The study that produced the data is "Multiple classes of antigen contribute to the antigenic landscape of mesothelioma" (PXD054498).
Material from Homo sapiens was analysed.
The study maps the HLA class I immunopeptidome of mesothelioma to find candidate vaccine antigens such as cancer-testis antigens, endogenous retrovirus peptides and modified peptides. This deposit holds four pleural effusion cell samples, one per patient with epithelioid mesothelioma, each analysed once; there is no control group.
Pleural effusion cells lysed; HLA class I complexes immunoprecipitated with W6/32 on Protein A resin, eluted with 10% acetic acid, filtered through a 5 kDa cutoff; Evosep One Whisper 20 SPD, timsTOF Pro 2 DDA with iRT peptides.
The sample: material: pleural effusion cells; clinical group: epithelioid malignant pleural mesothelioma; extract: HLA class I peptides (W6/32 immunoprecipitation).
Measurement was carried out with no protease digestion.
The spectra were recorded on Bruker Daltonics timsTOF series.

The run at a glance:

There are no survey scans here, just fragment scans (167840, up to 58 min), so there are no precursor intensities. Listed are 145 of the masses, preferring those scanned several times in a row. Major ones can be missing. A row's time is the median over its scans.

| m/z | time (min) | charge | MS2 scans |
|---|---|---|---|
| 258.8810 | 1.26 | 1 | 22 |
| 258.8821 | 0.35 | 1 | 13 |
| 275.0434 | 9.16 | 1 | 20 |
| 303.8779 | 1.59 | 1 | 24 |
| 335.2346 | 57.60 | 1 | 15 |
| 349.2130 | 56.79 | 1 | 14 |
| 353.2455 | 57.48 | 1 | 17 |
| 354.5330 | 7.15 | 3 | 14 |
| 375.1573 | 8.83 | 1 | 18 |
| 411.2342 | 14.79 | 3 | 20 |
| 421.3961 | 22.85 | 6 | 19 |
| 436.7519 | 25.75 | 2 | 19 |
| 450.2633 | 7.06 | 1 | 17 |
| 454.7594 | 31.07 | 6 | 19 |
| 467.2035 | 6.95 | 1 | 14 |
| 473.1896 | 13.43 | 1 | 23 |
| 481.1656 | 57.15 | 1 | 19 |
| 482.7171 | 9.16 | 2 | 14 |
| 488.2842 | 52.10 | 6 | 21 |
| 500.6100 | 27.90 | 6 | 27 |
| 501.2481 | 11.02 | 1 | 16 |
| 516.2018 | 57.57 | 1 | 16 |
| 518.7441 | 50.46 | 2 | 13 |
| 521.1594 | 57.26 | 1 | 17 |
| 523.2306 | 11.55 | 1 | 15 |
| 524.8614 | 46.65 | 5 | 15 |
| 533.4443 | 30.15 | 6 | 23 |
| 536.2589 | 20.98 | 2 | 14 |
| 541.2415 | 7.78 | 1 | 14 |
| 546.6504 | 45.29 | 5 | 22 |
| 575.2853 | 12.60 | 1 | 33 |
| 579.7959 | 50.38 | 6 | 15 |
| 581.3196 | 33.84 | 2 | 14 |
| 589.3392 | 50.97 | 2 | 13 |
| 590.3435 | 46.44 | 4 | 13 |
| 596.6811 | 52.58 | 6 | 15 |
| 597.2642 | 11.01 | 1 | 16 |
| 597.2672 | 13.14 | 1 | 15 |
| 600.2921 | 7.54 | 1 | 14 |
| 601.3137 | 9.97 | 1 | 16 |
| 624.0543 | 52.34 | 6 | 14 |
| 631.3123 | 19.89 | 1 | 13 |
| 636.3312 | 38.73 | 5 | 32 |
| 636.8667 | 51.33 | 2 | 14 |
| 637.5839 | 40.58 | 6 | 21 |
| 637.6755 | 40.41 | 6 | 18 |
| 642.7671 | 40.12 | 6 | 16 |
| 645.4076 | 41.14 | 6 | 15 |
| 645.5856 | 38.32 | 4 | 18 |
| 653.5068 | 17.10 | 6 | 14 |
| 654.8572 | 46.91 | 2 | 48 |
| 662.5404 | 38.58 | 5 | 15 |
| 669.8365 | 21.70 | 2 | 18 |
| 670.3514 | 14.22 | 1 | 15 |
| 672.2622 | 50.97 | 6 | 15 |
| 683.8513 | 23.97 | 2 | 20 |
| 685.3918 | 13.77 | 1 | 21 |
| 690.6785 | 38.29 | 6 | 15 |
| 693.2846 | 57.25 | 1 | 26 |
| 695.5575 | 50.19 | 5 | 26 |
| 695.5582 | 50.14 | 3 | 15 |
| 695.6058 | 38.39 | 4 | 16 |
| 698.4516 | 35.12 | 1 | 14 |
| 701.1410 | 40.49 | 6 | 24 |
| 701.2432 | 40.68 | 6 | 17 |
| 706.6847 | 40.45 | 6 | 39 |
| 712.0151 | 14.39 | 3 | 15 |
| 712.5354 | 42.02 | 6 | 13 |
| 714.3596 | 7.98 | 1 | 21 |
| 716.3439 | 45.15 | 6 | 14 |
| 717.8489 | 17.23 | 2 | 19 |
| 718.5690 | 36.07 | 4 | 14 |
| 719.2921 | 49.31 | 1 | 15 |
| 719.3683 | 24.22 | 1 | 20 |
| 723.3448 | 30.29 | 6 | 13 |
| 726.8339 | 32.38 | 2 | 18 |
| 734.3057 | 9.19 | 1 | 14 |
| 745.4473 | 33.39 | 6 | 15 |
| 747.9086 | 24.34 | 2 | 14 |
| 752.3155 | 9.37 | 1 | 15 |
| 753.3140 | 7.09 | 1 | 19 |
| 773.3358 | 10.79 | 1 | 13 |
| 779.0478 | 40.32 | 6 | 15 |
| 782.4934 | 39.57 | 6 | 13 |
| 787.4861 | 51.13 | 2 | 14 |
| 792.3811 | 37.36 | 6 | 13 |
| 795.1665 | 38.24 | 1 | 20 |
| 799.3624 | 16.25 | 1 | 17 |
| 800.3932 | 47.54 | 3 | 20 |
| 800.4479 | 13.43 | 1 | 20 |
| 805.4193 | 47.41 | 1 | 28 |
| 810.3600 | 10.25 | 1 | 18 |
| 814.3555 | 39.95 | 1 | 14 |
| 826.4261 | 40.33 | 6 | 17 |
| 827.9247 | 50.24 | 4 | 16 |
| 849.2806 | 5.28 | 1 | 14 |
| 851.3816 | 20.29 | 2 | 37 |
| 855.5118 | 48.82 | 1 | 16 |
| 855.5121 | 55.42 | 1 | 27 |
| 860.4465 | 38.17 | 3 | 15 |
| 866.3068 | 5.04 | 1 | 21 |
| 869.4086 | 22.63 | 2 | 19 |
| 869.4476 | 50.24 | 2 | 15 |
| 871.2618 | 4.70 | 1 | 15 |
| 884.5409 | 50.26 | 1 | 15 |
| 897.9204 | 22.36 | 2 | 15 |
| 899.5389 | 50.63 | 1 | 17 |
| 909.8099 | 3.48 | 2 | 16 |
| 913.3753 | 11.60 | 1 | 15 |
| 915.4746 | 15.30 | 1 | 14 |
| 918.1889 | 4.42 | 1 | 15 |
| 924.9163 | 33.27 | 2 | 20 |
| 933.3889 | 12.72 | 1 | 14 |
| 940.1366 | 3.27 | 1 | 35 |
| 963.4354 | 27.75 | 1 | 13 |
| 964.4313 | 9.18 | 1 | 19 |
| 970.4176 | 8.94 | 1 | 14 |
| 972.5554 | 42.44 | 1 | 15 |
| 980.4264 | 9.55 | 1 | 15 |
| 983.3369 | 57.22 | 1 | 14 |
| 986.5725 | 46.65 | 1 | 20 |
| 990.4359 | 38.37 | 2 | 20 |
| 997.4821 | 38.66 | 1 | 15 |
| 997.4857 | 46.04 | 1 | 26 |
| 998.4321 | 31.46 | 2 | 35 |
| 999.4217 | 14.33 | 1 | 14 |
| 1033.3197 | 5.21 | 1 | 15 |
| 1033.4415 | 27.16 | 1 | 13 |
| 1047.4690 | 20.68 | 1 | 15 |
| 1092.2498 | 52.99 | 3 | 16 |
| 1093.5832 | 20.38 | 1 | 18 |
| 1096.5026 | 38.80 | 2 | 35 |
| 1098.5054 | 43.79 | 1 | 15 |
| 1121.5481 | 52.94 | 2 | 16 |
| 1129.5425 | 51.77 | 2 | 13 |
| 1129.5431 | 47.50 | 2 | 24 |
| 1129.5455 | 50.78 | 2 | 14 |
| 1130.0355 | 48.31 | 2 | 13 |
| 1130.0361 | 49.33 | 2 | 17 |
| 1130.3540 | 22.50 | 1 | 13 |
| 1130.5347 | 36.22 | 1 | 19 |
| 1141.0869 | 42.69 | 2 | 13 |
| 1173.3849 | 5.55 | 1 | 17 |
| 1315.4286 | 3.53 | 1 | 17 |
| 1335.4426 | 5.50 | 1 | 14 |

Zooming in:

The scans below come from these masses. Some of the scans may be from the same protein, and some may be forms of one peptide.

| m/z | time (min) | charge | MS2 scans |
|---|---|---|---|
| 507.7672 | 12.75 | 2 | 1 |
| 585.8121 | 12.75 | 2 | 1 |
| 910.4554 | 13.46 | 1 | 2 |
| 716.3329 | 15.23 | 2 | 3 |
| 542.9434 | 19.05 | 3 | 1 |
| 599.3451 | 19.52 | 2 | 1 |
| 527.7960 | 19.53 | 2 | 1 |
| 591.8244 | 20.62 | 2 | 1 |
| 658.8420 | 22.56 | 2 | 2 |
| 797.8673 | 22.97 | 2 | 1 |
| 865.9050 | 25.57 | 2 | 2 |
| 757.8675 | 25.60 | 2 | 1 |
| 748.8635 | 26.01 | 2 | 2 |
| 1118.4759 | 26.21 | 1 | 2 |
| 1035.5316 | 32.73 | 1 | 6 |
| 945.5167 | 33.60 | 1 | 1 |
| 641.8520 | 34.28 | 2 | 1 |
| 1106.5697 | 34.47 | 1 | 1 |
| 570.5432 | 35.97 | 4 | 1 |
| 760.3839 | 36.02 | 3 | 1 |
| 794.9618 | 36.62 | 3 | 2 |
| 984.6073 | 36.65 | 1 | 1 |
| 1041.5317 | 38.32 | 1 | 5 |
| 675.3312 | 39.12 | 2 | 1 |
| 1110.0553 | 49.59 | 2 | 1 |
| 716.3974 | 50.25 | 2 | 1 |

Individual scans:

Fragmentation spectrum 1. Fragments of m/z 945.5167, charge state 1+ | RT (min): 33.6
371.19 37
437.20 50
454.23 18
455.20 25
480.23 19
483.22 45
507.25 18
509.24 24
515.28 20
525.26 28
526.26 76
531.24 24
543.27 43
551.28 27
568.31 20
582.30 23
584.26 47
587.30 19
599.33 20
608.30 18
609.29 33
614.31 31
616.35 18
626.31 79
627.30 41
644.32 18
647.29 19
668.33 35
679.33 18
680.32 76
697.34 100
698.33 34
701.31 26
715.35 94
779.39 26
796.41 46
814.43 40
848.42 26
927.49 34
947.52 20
Sequences that fit:
1. QEITATAVL - confident, 99%
From: RNA-binding protein with serine-rich domain 1 (RNPS1, Q15287)
Labelled peaks: b3 371.19 | b4-H2O 454.23 | b4-NH3 455.20 | a5 515.28 | b5-H2O 525.26 | b5 543.27 | b6-H2O 626.31 | b6 644.32 | b7-H2O 697.34 | b7-NH3 698.33 | b7 715.35 | b8-H2O 796.41 | b8 814.43 | p-H2O 927.49

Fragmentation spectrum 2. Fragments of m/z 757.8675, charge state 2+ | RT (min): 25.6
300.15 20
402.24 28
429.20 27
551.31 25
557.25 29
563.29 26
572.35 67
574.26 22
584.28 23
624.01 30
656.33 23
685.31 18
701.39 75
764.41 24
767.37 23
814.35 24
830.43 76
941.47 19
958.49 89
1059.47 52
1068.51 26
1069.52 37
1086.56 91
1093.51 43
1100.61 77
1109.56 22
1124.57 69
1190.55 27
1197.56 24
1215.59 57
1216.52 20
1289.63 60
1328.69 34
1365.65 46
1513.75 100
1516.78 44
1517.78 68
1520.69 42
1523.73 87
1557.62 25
Sequences that fit:
1. DALEQQEEGINRL - confident, 99%
From: PRA1 family protein 3 (ARL6IP5, O75915)
Labelled peaks: b3 300.15 | y3 402.24 | b4 429.20 | b5 557.25 | y5 572.35 | y11-NH3++ 656.33 | b6 685.31 | y6 701.39 | b7 814.35 | y7 830.43 | y8-NH3 941.47 | y8 958.49 | y9-H2O 1068.51 | y9-NH3 1069.52 | y9 1086.56 | y10-H2O 1197.56 | y10 1215.59 | y11 1328.69 | b12-H2O 1365.65

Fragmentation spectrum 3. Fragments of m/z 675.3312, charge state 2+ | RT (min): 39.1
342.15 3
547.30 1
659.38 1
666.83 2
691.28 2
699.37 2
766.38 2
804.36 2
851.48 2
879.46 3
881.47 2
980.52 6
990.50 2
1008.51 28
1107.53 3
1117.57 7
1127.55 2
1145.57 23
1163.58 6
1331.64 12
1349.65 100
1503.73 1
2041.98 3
Sequences that fit:
1. EIFRLGYEHW - fairly confident, 85%
2. EIFRIGYEHW - doubtful, 15%
From: Phospholipase A and acyltransferase 4 (PLAAT4, Q9UL19) (or a close relative)
Labelled peaks, assuming the first: y2 342.15 | b5 659.38 | p-NH3++ 666.83 | y5 691.28 | b6-NH3 699.37 | y6 804.36 | a7 851.48 | b7 879.46 | a8 980.52 | b8-H2O 990.50 | b8 1008.51 | y8 1107.53 | a9 1117.57 | b9-H2O 1127.55 | b9 1145.57 | p 1349.65

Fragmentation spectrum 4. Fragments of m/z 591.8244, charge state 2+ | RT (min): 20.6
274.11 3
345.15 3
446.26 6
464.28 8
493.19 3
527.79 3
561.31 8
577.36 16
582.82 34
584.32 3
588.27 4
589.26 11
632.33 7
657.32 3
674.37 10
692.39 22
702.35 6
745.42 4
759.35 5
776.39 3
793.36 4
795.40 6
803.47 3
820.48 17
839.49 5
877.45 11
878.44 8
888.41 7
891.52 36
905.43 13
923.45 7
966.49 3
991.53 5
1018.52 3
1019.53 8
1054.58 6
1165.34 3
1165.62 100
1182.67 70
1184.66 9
Sequences that fit:
1. QYAKDIGFIK - confident, 99%
From: Small ribosomal subunit protein uS14 (RPS29, P62273)
Labelled peaks: b2-H2O 274.11 | b3-H2O 345.15 | y8++ 446.26 | y4 464.28 | y9++ 527.79 | y5 577.36 | p-H2O++ 582.82 | b5-H2O 588.27 | b5-NH3 589.26 | y6-H2O 674.37 | y6 692.39 | b6-NH3 702.35 | b7-NH3 759.35 | b7 776.39 | y7-NH3 803.47 | y7 820.48 | y8 891.52 | b8-H2O 905.43 | b8 923.45 | b9-H2O 1018.52 | b9-NH3 1019.53 | y9 1054.58

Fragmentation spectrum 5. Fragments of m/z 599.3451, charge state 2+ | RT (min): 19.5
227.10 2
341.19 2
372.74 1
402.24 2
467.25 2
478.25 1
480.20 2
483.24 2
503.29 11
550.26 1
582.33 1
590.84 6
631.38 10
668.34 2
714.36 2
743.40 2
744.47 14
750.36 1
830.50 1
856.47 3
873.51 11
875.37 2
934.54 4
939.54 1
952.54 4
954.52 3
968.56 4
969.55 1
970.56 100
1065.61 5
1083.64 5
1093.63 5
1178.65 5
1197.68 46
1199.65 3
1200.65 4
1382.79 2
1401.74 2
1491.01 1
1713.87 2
Sequences that fit:
1. NLPELKTAVGR - confident, 99%
From: RUN and FYVE domain-containing protein 1 (RUFY1, Q96T51)
Labelled peaks: internal PE 227.10 | y7++ 372.74 | y4 402.24 | y5 503.29 | p-NH3++ 590.84 | y6 631.38 | y7 744.47 | y8-NH3 856.47 | y8 873.51 | y9-H2O 952.54 | y9 970.56 | y10-H2O 1065.61 | y10 1083.64 | p 1197.68

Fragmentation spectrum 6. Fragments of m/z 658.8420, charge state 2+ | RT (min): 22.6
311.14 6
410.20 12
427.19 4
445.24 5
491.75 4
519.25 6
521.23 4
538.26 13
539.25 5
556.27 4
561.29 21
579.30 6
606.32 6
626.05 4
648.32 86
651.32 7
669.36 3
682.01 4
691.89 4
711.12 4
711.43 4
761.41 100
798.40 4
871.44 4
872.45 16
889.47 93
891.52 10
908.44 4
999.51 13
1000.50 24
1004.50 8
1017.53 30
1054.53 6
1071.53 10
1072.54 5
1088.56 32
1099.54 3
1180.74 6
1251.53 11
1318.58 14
Sequences that fit:
1. EVAQQISDAISR - confident, 99%
From: Charged multivesicular body protein 4a (CHMP4A, Q9BY43)
Labelled peaks: b4-H2O 410.20 | y8++ 445.24 | b5-H2O 538.26 | b5-NH3 539.25 | b5 556.27 | y5 561.29 | y6 648.32 | b6 669.36 | y7 761.41 | y8-NH3 872.45 | y8 889.47 | y9-H2O 999.51 | y9-NH3 1000.50 | y9 1017.53 | y10-NH3 1071.53 | y10-NH3 isotope 1072.54 | y10 1088.56

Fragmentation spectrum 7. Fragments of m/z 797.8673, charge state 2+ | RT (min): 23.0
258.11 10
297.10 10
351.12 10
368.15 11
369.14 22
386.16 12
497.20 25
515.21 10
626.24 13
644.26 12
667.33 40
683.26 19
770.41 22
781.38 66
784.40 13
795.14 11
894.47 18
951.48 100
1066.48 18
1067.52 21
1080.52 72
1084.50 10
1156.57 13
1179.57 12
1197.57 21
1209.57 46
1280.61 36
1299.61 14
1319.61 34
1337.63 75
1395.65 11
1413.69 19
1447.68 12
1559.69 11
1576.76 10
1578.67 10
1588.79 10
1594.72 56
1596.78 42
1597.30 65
Sequences that fit:
1. EQQEEGINRLTDY - confident, 99%
From: PRA1 family protein 3 (ARL6IP5, O75915)
Labelled peaks: b2 258.11 | y2 297.10 | b3-H2O 368.15 | b3-NH3 369.14 | b3 386.16 | b4-H2O 497.20 | b4 515.21 | b5-H2O 626.24 | b5 644.26 | y5 667.33 | b6-H2O 683.26 | y6 781.38 | y7 894.47 | y8 951.48 | b9-H2O 1066.48 | y9 1080.52 | b9 1084.50 | b10-H2O 1179.57 | b10 1197.57 | y10 1209.57 | b11-H2O 1280.61 | y11-H2O 1319.61 | y11 1337.63 | b12-H2O 1395.65 | y12-H2O 1447.68 | p 1594.72

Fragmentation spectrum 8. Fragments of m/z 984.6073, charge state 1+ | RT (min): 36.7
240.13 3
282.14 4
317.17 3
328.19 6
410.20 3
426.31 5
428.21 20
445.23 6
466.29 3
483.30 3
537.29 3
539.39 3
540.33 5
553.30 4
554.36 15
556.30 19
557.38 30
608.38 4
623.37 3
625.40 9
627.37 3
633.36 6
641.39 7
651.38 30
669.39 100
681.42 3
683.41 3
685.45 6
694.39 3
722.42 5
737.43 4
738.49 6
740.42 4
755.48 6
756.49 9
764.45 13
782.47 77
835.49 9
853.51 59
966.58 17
Sequences that fit:
1. EVAQKLLAL - confident, 99%
From: Ubiquitin-associated domain-containing protein 1 (UBAC1, Q9BSL1)
Labelled peaks: b4-H2O 410.20 | internal KLLA 426.31 | b4 428.21 | b5 556.30 | a6 641.39 | b6-H2O 651.38 | b6 669.39 | y6 685.45 | y7 756.49 | b7-H2O 764.45 | b7 782.47 | b8-H2O 835.49 | b8 853.51

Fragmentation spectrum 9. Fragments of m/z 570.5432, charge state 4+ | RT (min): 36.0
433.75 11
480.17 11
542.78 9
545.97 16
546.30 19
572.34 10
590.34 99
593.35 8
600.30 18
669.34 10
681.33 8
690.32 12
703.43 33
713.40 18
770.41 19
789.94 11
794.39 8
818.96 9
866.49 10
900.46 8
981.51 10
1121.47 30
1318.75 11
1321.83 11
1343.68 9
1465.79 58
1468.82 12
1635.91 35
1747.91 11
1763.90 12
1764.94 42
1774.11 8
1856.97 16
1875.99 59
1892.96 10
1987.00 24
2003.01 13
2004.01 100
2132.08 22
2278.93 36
Against scan 7, this peptide measures about 684.42 Da heavier. Moved by the same mass: that scan's y2 to 981.51 (y8 here), y6 to 1465.79 (y12 here), y8 to 1635.91 (y14 here), y9 to 1764.94 (y15 here).
Sequences that fit:
1. EQQEEGINRLTDYISKVKE - confident, 99%
From: PRA1 family protein 3 (ARL6IP5, O75915)
Labelled peaks: y7++ 433.75 | y14+++ 545.97 | y14+++ isotope 546.30 | y5-H2O 572.34 | y5 590.34 | y6 703.43 | y13++ 789.94 | y7 866.49 | y8 981.51 | y12 1465.79 | y14 1635.91 | y15-NH3 1747.91 | y15 1764.94 | b18 2132.08

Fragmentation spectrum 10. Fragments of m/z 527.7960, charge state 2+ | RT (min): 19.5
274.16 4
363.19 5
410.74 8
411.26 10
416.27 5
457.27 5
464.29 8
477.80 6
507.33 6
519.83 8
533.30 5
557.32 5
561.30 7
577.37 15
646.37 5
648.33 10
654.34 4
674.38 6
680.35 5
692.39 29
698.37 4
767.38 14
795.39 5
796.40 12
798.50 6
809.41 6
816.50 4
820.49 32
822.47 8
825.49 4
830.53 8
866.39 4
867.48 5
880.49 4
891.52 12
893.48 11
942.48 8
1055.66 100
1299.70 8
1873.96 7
Against scan 4, the neutral mass is about 128.06 Da lighter. The peaks in common include that scan's y4, y5, y6, y7 and y8. Moved by the same mass: scan 4's b7 to 648.33 (b6 here), b8 to 795.39 (b7 here).
Sequences that fit:
1. YAKDIGFIK - confident, 99%
From: Small ribosomal subunit protein uS14 (RPS29, P62273)
Labelled peaks: b3 363.19 | y7++ 410.74 | y4 464.29 | y5 577.37 | b6 648.33 | y6-H2O 674.38 | y6 692.39 | b7 795.39 | y7 820.49 | y8 891.52

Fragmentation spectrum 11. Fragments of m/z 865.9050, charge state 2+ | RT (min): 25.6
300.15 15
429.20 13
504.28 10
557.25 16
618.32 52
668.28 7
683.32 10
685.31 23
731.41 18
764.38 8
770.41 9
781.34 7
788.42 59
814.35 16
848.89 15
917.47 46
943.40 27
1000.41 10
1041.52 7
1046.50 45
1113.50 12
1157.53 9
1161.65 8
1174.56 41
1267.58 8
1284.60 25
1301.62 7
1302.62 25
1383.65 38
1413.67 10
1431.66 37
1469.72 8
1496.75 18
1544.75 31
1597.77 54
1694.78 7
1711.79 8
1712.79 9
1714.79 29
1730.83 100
Compared with scan 2, this peptide measures about 216.08 Da heavier. The peaks in common include scan 2's b3, b4, b5, b6 and b7. Moved by the same mass: scan 2's y3 to 618.32 (y5 here), y5 to 788.42 (y7 here), y6 to 917.47 (y8 here), y7 to 1046.50 (y9 here), y8 to 1174.56 (y10 here).
Sequences that fit:
1. DALEQQEEGINRLTD - confident, 99%
From: PRA1 family protein 3 (ARL6IP5, O75915)
Labelled peaks: b3 300.15 | b4 429.20 | y4 504.28 | b5 557.25 | y5 618.32 | b6-NH3 668.28 | b12-H2O++ 683.32 | b6 685.31 | y6 731.41 | y7-H2O 770.41 | y7 788.42 | b7 814.35 | y8 917.47 | b8 943.40 | b9 1000.41 | y9 1046.50 | b10 1113.50 | y10-NH3 1157.53 | y10 1174.56 | y11-H2O 1284.60 | y11 1302.62 | b12 1383.65 | y12 1431.66 | y13 1544.75 | b14 1597.77 | p 1730.83

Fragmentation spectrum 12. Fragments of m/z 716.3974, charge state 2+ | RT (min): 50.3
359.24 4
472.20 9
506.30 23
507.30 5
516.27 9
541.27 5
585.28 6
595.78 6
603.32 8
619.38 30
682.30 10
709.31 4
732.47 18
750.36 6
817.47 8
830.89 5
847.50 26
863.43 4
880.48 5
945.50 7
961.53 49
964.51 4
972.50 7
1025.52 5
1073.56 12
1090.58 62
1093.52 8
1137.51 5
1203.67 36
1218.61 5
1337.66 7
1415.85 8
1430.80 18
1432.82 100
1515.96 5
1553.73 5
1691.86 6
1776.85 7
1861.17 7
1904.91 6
Sequences that fit:
1. EVIENDLLFIAR - confident, 99%
From: Conserved oligomeric Golgi complex subunit 5 (COG5, Q9UP83)
Labelled peaks: y3 359.24 | internal IEND 472.20 | y4 506.30 | y4 isotope 507.30 | b5 585.28 | y5 619.38 | b6-H2O 682.30 | y6 732.47 | y7 847.50 | y8 961.53 | b9 1073.56 | y9 1090.58 | y10 1203.67

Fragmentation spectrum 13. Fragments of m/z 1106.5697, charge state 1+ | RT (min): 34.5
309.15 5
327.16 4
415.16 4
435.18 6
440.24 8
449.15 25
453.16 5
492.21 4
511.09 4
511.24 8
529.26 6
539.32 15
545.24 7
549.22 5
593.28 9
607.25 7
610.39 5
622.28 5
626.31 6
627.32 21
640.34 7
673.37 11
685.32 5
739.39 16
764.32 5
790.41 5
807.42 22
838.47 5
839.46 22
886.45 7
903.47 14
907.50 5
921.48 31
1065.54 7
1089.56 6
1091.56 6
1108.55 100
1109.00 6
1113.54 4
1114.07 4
Sequences that fit:
1. AEVPTQLVSY - fairly confident, 90%
From: Copine-1 (CPNE1, Q99829)
Labelled peaks: b6 626.31 | b7 739.39 | y7-NH3 790.41 | y7 807.42 | b8 838.47 | b9-H2O 907.50 | p-NH3 1089.56

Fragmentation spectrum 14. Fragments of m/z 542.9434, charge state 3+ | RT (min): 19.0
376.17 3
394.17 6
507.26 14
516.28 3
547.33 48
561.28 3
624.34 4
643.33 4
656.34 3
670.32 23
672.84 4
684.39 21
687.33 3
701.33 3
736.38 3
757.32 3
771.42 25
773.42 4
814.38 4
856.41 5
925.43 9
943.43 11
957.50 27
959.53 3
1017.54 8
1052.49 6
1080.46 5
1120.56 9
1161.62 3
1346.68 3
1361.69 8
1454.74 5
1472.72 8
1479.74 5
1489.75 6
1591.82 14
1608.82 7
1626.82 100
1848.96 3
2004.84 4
Sequences that fit:
1. HQQLYWSHPRKF - confident, 99%
From: Small ribosomal subunit protein uS14 (RPS29, P62273)
Labelled peaks: b3-H2O 376.17 | b3 394.17 | b4 507.26 | y4 547.33 | b5 670.32 | y10-NH3++ 672.84 | y5 684.39 | y11-H2O++ 736.38 | y6 771.42 | b6 856.41 | b7-H2O 925.43 | b7 943.43 | y7 957.50 | y8 1120.56 | y10 1361.69 | y11-NH3 1472.72 | y11 1489.75 | p 1626.82

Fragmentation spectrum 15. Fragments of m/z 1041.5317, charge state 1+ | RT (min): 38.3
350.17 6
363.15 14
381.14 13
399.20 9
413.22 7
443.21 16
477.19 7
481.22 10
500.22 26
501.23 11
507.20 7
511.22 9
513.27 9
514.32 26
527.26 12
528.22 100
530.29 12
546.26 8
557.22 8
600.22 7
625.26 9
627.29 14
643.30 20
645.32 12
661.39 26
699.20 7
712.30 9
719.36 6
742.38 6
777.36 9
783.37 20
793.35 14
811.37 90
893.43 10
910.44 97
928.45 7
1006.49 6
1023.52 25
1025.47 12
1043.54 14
Sequences that fit:
1. HQDFPSVVL - confident, 99%
From: Cytosol aminopeptidase (LAP3, P28838)
Labelled peaks: b3 381.14 | a4 500.22 | a4 isotope 501.23 | y5 514.32 | b4 528.22 | b5 625.26 | y6 661.39 | b6 712.30 | a7 783.37 | b7-H2O 793.35 | b7 811.37 | b8-NH3 893.43 | b8 910.44 | p-H2O 1023.52

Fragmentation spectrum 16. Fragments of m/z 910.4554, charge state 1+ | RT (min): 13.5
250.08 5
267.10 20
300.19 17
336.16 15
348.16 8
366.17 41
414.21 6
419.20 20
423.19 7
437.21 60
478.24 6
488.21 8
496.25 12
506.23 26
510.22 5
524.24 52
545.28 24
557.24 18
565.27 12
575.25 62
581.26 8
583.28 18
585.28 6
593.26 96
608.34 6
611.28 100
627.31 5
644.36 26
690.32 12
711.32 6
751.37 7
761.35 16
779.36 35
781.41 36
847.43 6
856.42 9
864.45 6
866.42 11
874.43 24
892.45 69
Sequences that fit:
1. EHVASSPAL - confident, 99%
From: Conserved oligomeric Golgi complex subunit 5 (COG5, Q9UP83)
Labelled peaks: b2 267.10 | y3 300.19 | b3 366.17 | b4-H2O 419.20 | b4 437.21 | a5 496.25 | b5-H2O 506.23 | b5 524.24 | y6 545.28 | a6 583.28 | b6-H2O 593.26 | b6 611.28 | y7 644.36 | b7-H2O 690.32 | a8 751.37 | b8-H2O 761.35 | b8 779.36 | y8 781.41 | p-H2O 892.45

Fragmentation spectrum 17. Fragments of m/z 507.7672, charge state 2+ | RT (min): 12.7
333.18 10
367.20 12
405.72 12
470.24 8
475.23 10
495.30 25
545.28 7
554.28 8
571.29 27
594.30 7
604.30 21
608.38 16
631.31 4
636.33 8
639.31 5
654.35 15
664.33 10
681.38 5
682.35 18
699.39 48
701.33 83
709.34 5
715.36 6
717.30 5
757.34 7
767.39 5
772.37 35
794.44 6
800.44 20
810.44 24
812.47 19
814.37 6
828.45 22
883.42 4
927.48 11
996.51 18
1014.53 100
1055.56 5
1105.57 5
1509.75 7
Sequences that fit:
1. SDIKTHKW - confident, 99%
From: cAMP-dependent protein kinase catalytic subunit beta (PRKACB, P22694)
Labelled peaks: y2 333.18 | internal KTH 367.20 | b7++ 405.72 | y3 470.24 | internal KTHK 495.30 | b5 545.28 | y4-NH3 554.28 | y4 571.29 | a6 654.35 | b6-H2O 664.33 | y5-H2O 681.38 | b6 682.35 | y5 699.39 | y6-H2O 794.44 | b7 810.44 | y6 812.47 | y7 927.48 | p 1014.53

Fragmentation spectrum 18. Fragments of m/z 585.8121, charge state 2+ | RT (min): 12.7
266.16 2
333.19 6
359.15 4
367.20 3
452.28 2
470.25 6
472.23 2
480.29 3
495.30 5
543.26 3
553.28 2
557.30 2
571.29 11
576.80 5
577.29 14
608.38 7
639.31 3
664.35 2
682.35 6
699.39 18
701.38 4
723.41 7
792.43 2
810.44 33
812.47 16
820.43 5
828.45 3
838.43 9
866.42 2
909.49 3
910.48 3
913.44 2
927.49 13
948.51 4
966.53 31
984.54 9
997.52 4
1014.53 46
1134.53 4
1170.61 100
Relative to scan 17, this peptide measures about 156.09 Da heavier. Shared peaks include that scan's y2, y3, y4, y5, y6 and y7. Shifted by that mass: scan 17's b5 to 701.38 (b7 here), b6 to 838.43 (b8 here), b7 to 966.53 (b9 here).
Sequences that fit:
1. GVSDIKTHKW - confident, 99%
From: cAMP-dependent protein kinase catalytic subunit beta (PRKACB, P22694)
Labelled peaks: internal HK 266.16 | y2 333.19 | b4 359.15 | internal KTH 367.20 | y3 470.25 | b5 472.23 | internal IKTH 480.29 | internal KTHK 495.30 | y4-H2O 553.28 | y9++ 557.30 | y4 571.29 | p-H2O++ 576.80 | p-NH3++ 577.29 | y5-NH3 682.35 | y5 699.39 | b7 701.38 | a8 810.44 | y6 812.47 | b8-H2O 820.43 | b8 838.43 | y7-H2O 909.49 | y7-NH3 910.48 | y7 927.49 | b9-H2O 948.51 | b9 966.53 | y8-NH3 997.52 | y8 1014.53 | p 1170.61

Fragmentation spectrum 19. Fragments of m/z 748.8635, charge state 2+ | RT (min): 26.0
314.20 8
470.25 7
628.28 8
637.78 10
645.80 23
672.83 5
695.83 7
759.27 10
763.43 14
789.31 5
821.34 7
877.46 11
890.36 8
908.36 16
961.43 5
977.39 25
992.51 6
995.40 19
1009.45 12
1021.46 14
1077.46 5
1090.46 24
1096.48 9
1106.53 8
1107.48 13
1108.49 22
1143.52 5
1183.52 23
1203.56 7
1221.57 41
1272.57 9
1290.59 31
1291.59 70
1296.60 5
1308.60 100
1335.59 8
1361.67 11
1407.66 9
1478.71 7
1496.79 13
Sequences that fit:
1. SLLSSKFNNDDSVA - confident, 99%
From: V-type proton ATPase 116 kDa subunit a 2 (ATP6V0A2, Q9Y487)
Labelled peaks: b3 314.20 | b5-H2O 470.25 | b12-H2O++ 645.80 | b13-NH3++ 695.83 | b7 763.43 | b8 877.46 | y9 1009.45 | y10 1096.48 | b10 1106.53 | y11 1183.52 | b11-H2O 1203.56 | b11 1221.57 | b12-H2O 1290.59 | b12-NH3 1291.59 | y12 1296.60 | b12 1308.60 | b13 1407.66

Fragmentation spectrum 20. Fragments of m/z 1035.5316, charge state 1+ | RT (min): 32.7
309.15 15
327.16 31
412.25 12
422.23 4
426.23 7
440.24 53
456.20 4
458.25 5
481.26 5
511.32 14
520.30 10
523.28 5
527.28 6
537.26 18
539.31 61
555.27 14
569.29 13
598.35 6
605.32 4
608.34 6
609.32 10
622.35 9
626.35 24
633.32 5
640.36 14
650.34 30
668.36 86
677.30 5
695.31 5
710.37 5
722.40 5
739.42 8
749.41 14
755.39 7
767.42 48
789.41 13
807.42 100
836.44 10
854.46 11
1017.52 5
Compared with scan 13, this peptide measures about 71.04 Da lighter. The peaks in common include that scan's y7. Shifted by that mass: scan 13's b6 to 555.27 (b5 here), b7 to 668.36 (b6 here), b8 to 767.42 (b7 here).
Sequences that fit:
1. EVPTQLVSY - confident, 99%
From: Copine-1 (CPNE1, Q99829)
Labelled peaks: internal PTQ-H2O 309.15 | internal PTQ 327.16 | internal VPTQ 426.23 | internal PTQL 440.24 | a5 527.28 | b5-H2O 537.26 | internal PTQLV 539.31 | b5 555.27 | y5 609.32 | internal PTQLVS 626.35 | a6 640.36 | b6-H2O 650.34 | b6 668.36 | y6 710.37 | a7 739.42 | b7 767.42 | y7-H2O 789.41 | y7 807.42 | b8-H2O 836.44 | b8 854.46 | p-H2O 1017.52

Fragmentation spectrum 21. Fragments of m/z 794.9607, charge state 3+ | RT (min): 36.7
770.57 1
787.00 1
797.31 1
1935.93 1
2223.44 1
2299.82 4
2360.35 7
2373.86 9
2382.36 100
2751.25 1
Sequences that fit: no confident match

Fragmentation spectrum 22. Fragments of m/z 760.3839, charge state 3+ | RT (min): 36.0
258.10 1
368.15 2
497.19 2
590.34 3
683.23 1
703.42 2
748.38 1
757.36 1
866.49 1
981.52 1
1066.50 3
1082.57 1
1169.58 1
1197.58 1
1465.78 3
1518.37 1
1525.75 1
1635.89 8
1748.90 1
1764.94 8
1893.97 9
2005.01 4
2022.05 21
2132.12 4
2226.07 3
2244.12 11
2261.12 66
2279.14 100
The same neutral mass as scan 9, in a different charge state and at about the same time. The peaks in common include scan 9's b18, y5, y6, y7, y8, y12, y14 and y15.
Sequences that fit:
1. EQQEEGINRLTDYISKVKE - confident, 99%
From: PRA1 family protein 3 (ARL6IP5, O75915)
Labelled peaks: b3-H2O 368.15 | b4-H2O 497.19 | y5 590.34 | y6 703.42 | y7 866.49 | y8 981.52 | b9-H2O 1066.50 | y9 1082.57 | a10 1169.58 | b10 1197.58 | y12 1465.78 | y14 1635.89 | y15 1764.94 | y16 1893.97 | y17-NH3 2005.01 | y17 2022.05 | b18 2132.12 | p 2279.14

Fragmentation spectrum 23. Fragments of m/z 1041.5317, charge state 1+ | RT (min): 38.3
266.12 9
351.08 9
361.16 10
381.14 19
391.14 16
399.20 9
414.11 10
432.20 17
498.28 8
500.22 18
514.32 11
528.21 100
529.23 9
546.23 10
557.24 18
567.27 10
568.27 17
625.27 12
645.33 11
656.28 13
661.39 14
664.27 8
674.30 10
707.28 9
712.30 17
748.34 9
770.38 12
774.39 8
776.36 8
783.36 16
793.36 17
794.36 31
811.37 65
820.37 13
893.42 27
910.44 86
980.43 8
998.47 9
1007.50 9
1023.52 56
The same precursor as scan 15 and at about the same time. The peaks in common include that scan's b3, b4, b5, b6, b7, b8, y5 and y6.
Sequences that fit:
1. HQDFPSVVL - confident, 99%
From: Cytosol aminopeptidase (LAP3, P28838)
Labelled peaks: b2 266.12 | b3 381.14 | a4 500.22 | y5 514.32 | b4 528.21 | b5 625.27 | y6 661.39 | b6 712.30 | a7 783.36 | b7-H2O 793.36 | b7-NH3 794.36 | b7 811.37 | b8-NH3 893.42 | b8 910.44 | p-H2O 1023.52

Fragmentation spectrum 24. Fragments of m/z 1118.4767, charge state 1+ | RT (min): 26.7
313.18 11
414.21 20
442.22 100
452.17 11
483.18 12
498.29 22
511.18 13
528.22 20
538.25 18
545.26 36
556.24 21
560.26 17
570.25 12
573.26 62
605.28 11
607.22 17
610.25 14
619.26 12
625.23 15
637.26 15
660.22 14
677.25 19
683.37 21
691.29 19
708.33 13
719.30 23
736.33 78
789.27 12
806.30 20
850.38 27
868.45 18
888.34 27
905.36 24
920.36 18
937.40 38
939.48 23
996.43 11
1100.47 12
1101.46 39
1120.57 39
Sequences that fit:
1. NVVEMYNSY - confident, 99%
From: Serine/threonine-protein kinase PAK 4 (PAK4, O96013)
Labelled peaks: b3 313.18 | b4 442.22 | y4-H2O 528.22 | a5 545.26 | b5-NH3 556.24 | b5 573.26 | y5-NH3 660.22 | y5 677.25 | a6 708.33 | b6-NH3 719.30 | b6 736.33 | y6-NH3 789.27 | y6 806.30 | b7 850.38 | y7-NH3 888.34 | y7 905.36 | b8-NH3 920.36 | b8 937.40 | p-H2O 1100.47 | p-NH3 1101.46

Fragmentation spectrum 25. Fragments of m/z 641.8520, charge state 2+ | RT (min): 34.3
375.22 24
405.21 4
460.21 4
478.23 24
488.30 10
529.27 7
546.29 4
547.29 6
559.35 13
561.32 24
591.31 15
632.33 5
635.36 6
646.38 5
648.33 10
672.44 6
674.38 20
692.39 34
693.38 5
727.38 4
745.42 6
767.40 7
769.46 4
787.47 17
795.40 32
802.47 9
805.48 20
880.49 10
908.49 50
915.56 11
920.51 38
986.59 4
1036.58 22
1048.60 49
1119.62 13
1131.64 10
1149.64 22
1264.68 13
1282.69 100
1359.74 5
Relative to scan 10, this peptide measures about 228.11 Da heavier. Shared peaks include scan 10's b6 and b7. Moved by the same mass: that scan's b3 to 591.31 (b5 here), y4 to 692.39 (y6 here), y5 to 805.48 (y7 here), y6 to 920.51 (y8 here), y7 to 1048.60 (y9 here).
Sequences that fit:
1. YAKDIGFIKLD - confident, 99%
From: Small ribosomal subunit protein uS14 (RPS29, P62273)
Labelled peaks: y3 375.22 | b4-H2O 460.21 | b4 478.23 | y4 488.30 | b5 591.31 | y5 635.36 | b6 648.33 | y6-H2O 674.38 | y6 692.39 | y6 isotope 693.38 | a7 767.40 | y7-H2O 787.47 | b7 795.40 | y7 805.48 | a8 880.49 | b8 908.49 | y8 920.51 | b9 1036.58 | y9 1048.60 | y10 1119.62 | b10-H2O 1131.64 | b10 1149.64 | p 1282.69

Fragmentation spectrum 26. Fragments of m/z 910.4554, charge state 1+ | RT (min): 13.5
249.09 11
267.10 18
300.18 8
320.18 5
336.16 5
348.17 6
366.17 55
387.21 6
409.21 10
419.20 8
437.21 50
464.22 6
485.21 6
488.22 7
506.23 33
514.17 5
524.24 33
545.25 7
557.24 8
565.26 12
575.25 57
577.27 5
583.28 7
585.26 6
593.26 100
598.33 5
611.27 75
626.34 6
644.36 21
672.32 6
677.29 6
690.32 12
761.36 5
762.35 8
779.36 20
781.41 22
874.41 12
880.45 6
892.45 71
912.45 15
The same precursor as scan 16 and at about the same time. The peaks in common include that scan's b3, b4, b5, b6, b8, y3, y7 and y8.
Sequences that fit:
1. EHVASSPAL - confident, 99%
From: Conserved oligomeric Golgi complex subunit 5 (COG5, Q9UP83)
Labelled peaks: b2 267.10 | y3 300.18 | b3 366.17 | a4 409.21 | b4-H2O 419.20 | b4 437.21 | b5-H2O 506.23 | b5 524.24 | a6 583.28 | b6-H2O 593.26 | b6 611.27 | y7-H2O 626.34 | y7 644.36 | b7-H2O 690.32 | b8 779.36 | y8 781.41 | p-H2O 892.45

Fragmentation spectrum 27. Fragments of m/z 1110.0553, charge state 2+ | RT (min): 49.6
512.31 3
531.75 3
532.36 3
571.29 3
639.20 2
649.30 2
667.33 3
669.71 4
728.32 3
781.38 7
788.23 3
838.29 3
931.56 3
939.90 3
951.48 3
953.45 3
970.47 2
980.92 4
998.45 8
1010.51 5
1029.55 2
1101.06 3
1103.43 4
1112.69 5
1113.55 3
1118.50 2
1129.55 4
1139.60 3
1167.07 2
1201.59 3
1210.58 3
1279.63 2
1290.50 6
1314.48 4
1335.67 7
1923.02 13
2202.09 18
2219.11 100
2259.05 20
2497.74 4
Compared with scan 7, the neutral mass is about 624.38 Da heavier. Recurring here: that scan's y5, y6 and y8. Shifted by that mass: that scan's b4 to 1139.60 (b10 here).
Sequences that fit:
1. IVLDALEQQEEGINRLTDY - fairly confident, 90%
From: PRA1 family protein 3 (ARL6IP5, O75915)
Labelled peaks: b5 512.31 | y9-H2O++ 531.75 | y5 667.33 | y6 781.38 | y8 951.48 | b18-H2O++ 1010.51 | p-H2O++ 1101.06 | b10 1139.60 | b17 1923.02 | p 2219.11

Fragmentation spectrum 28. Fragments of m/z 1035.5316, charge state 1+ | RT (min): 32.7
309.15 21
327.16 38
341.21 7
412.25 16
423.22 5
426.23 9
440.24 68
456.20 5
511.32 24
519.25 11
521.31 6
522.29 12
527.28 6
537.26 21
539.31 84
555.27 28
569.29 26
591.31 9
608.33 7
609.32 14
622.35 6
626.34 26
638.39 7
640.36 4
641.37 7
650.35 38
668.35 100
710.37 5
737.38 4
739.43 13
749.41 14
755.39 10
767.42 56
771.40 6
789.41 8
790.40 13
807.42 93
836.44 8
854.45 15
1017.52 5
The same precursor as scan 20 and at about the same time. Recurring here: that scan's b5, b6, b7, b8, y5, y6 and y7.
Sequences that fit:
1. EVPTQLVSY - confident, 99%
From: Copine-1 (CPNE1, Q99829)
Labelled peaks: internal PTQ-H2O 309.15 | internal PTQ 327.16 | internal QLV 341.21 | internal VPTQ 426.23 | internal PTQL 440.24 | a5 527.28 | b5-H2O 537.26 | internal PTQLV 539.31 | b5 555.27 | y5-H2O 591.31 | y5 609.32 | internal PTQLVS 626.34 | a6 640.36 | b6-H2O 650.35 | b6 668.35 | y6 710.37 | a7 739.43 | b7-H2O 749.41 | b7 767.42 | y7-H2O 789.41 | y7 807.42 | b8-H2O 836.44 | b8 854.45 | p-H2O 1017.52

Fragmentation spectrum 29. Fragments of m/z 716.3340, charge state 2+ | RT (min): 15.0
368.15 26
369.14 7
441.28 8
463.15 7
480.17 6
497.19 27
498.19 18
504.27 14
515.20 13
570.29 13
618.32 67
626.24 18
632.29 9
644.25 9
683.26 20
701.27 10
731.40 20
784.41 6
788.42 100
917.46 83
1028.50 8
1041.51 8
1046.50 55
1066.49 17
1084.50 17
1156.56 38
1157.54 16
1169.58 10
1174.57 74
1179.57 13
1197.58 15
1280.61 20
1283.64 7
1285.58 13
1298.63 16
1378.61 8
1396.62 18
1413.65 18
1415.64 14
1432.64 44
Against scan 7, the neutral mass is about 163.07 Da lighter. Recurring here: scan 7's b4, b5, b9 and b10. Shifted by that mass: scan 7's y5 to 504.27 (y4 here), y6 to 618.32 (y5 here), y7 to 731.40 (y6 here), y8 to 788.42 (y7 here), y9 to 917.46 (y8 here).
Sequences that fit:
1. EQQEEGINRLTD - confident, 99%
From: PRA1 family protein 3 (ARL6IP5, O75915)
Labelled peaks: b3-H2O 368.15 | b3-NH3 369.14 | b4-H2O 497.19 | b4-H2O isotope 498.19 | y4 504.27 | b4 515.20 | y5 618.32 | b5-H2O 626.24 | b5 644.25 | b6-H2O 683.26 | b6 701.27 | y6 731.40 | y7 788.42 | y8 917.46 | y9-H2O 1028.50 | y9 1046.50 | b9-H2O 1066.49 | b9 1084.50 | y10-H2O 1156.56 | y10-NH3 1157.54 | a10 1169.58 | y10 1174.57 | b10-H2O 1179.57 | b10 1197.58 | b11-H2O 1280.61 | y11-NH3 1285.58 | b11 1298.63

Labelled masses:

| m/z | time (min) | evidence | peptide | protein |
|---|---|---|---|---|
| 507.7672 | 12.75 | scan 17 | SDIKTHKW | PRKACB |
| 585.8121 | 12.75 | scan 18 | GVSDIKTHKW | PRKACB |
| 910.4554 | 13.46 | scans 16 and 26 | EHVASSPAL | COG5 |
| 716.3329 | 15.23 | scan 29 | EQQEEGINRLTD | ARL6IP5 |
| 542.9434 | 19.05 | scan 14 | HQQLYWSHPRKF | RPS29 |
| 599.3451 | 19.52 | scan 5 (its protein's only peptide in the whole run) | NLPELKTAVGR | RUFY1 (rests on one peptide) |
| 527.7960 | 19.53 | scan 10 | YAKDIGFIK | RPS29 |
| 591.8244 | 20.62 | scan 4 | QYAKDIGFIK | RPS29 |
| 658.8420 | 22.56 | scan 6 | EVAQQISDAISR | CHMP4A |
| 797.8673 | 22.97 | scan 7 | EQQEEGINRLTDY | ARL6IP5 |
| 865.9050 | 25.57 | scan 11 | DALEQQEEGINRLTD | ARL6IP5 |
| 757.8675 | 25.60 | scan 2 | DALEQQEEGINRL | ARL6IP5 |
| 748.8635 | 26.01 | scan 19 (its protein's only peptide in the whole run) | SLLSSKFNNDDSVA | ATP6V0A2 (rests on one peptide) |
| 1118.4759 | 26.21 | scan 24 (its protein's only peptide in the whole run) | NVVEMYNSY | PAK4 (rests on one peptide) |
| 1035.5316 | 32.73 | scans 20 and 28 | EVPTQLVSY | CPNE1 |
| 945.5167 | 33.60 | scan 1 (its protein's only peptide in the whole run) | QEITATAVL | RNPS1 (rests on one peptide) |
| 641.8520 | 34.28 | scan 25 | YAKDIGFIKLD | RPS29 |
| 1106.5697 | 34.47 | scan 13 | AEVPTQLVSY | CPNE1 |
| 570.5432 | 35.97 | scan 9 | EQQEEGINRLTDYISKVKE | ARL6IP5 |
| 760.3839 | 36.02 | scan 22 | EQQEEGINRLTDYISKVKE | ARL6IP5 |
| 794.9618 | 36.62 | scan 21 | no label | - |
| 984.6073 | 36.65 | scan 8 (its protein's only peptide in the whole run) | EVAQKLLAL | UBAC1 (rests on one peptide) |
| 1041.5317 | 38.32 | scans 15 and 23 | HQDFPSVVL | LAP3 |
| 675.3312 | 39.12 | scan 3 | EIFRLGYEHW | PLAAT4 (or a close relative) |
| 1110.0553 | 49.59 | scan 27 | IVLDALEQQEEGINRLTDY | ARL6IP5 |
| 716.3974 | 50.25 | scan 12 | EVIENDLLFIAR | COG5 |

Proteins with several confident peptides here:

- Scans 2, 7, 9, 11, 22, 27 and 29: 6 peptides of PRA1 family protein 3 (ARL6IP5, O75915). These scans cover residues 164-188 of its 188 residues.
- Scans 4, 10, 14 and 25: 4 peptides of Small ribosomal subunit protein uS14 (RPS29, P62273). These scans cover residues 3-14 and 45-56 of its 56 residues.
- Scans 12, 16 and 26: 2 peptides of Conserved oligomeric Golgi complex subunit 5 (COG5, Q9UP83). These scans cover residues 223-234 and 762-770 of its 860 residues.
- Scans 13, 20 and 28: 2 peptides of Copine-1 (CPNE1, Q99829). These scans cover residues 503-512 of its 537 residues.
- Scans 17 and 18: 2 peptides of cAMP-dependent protein kinase catalytic subunit beta (PRKACB, P22694). These scans cover residues 288-297 of its 351 residues.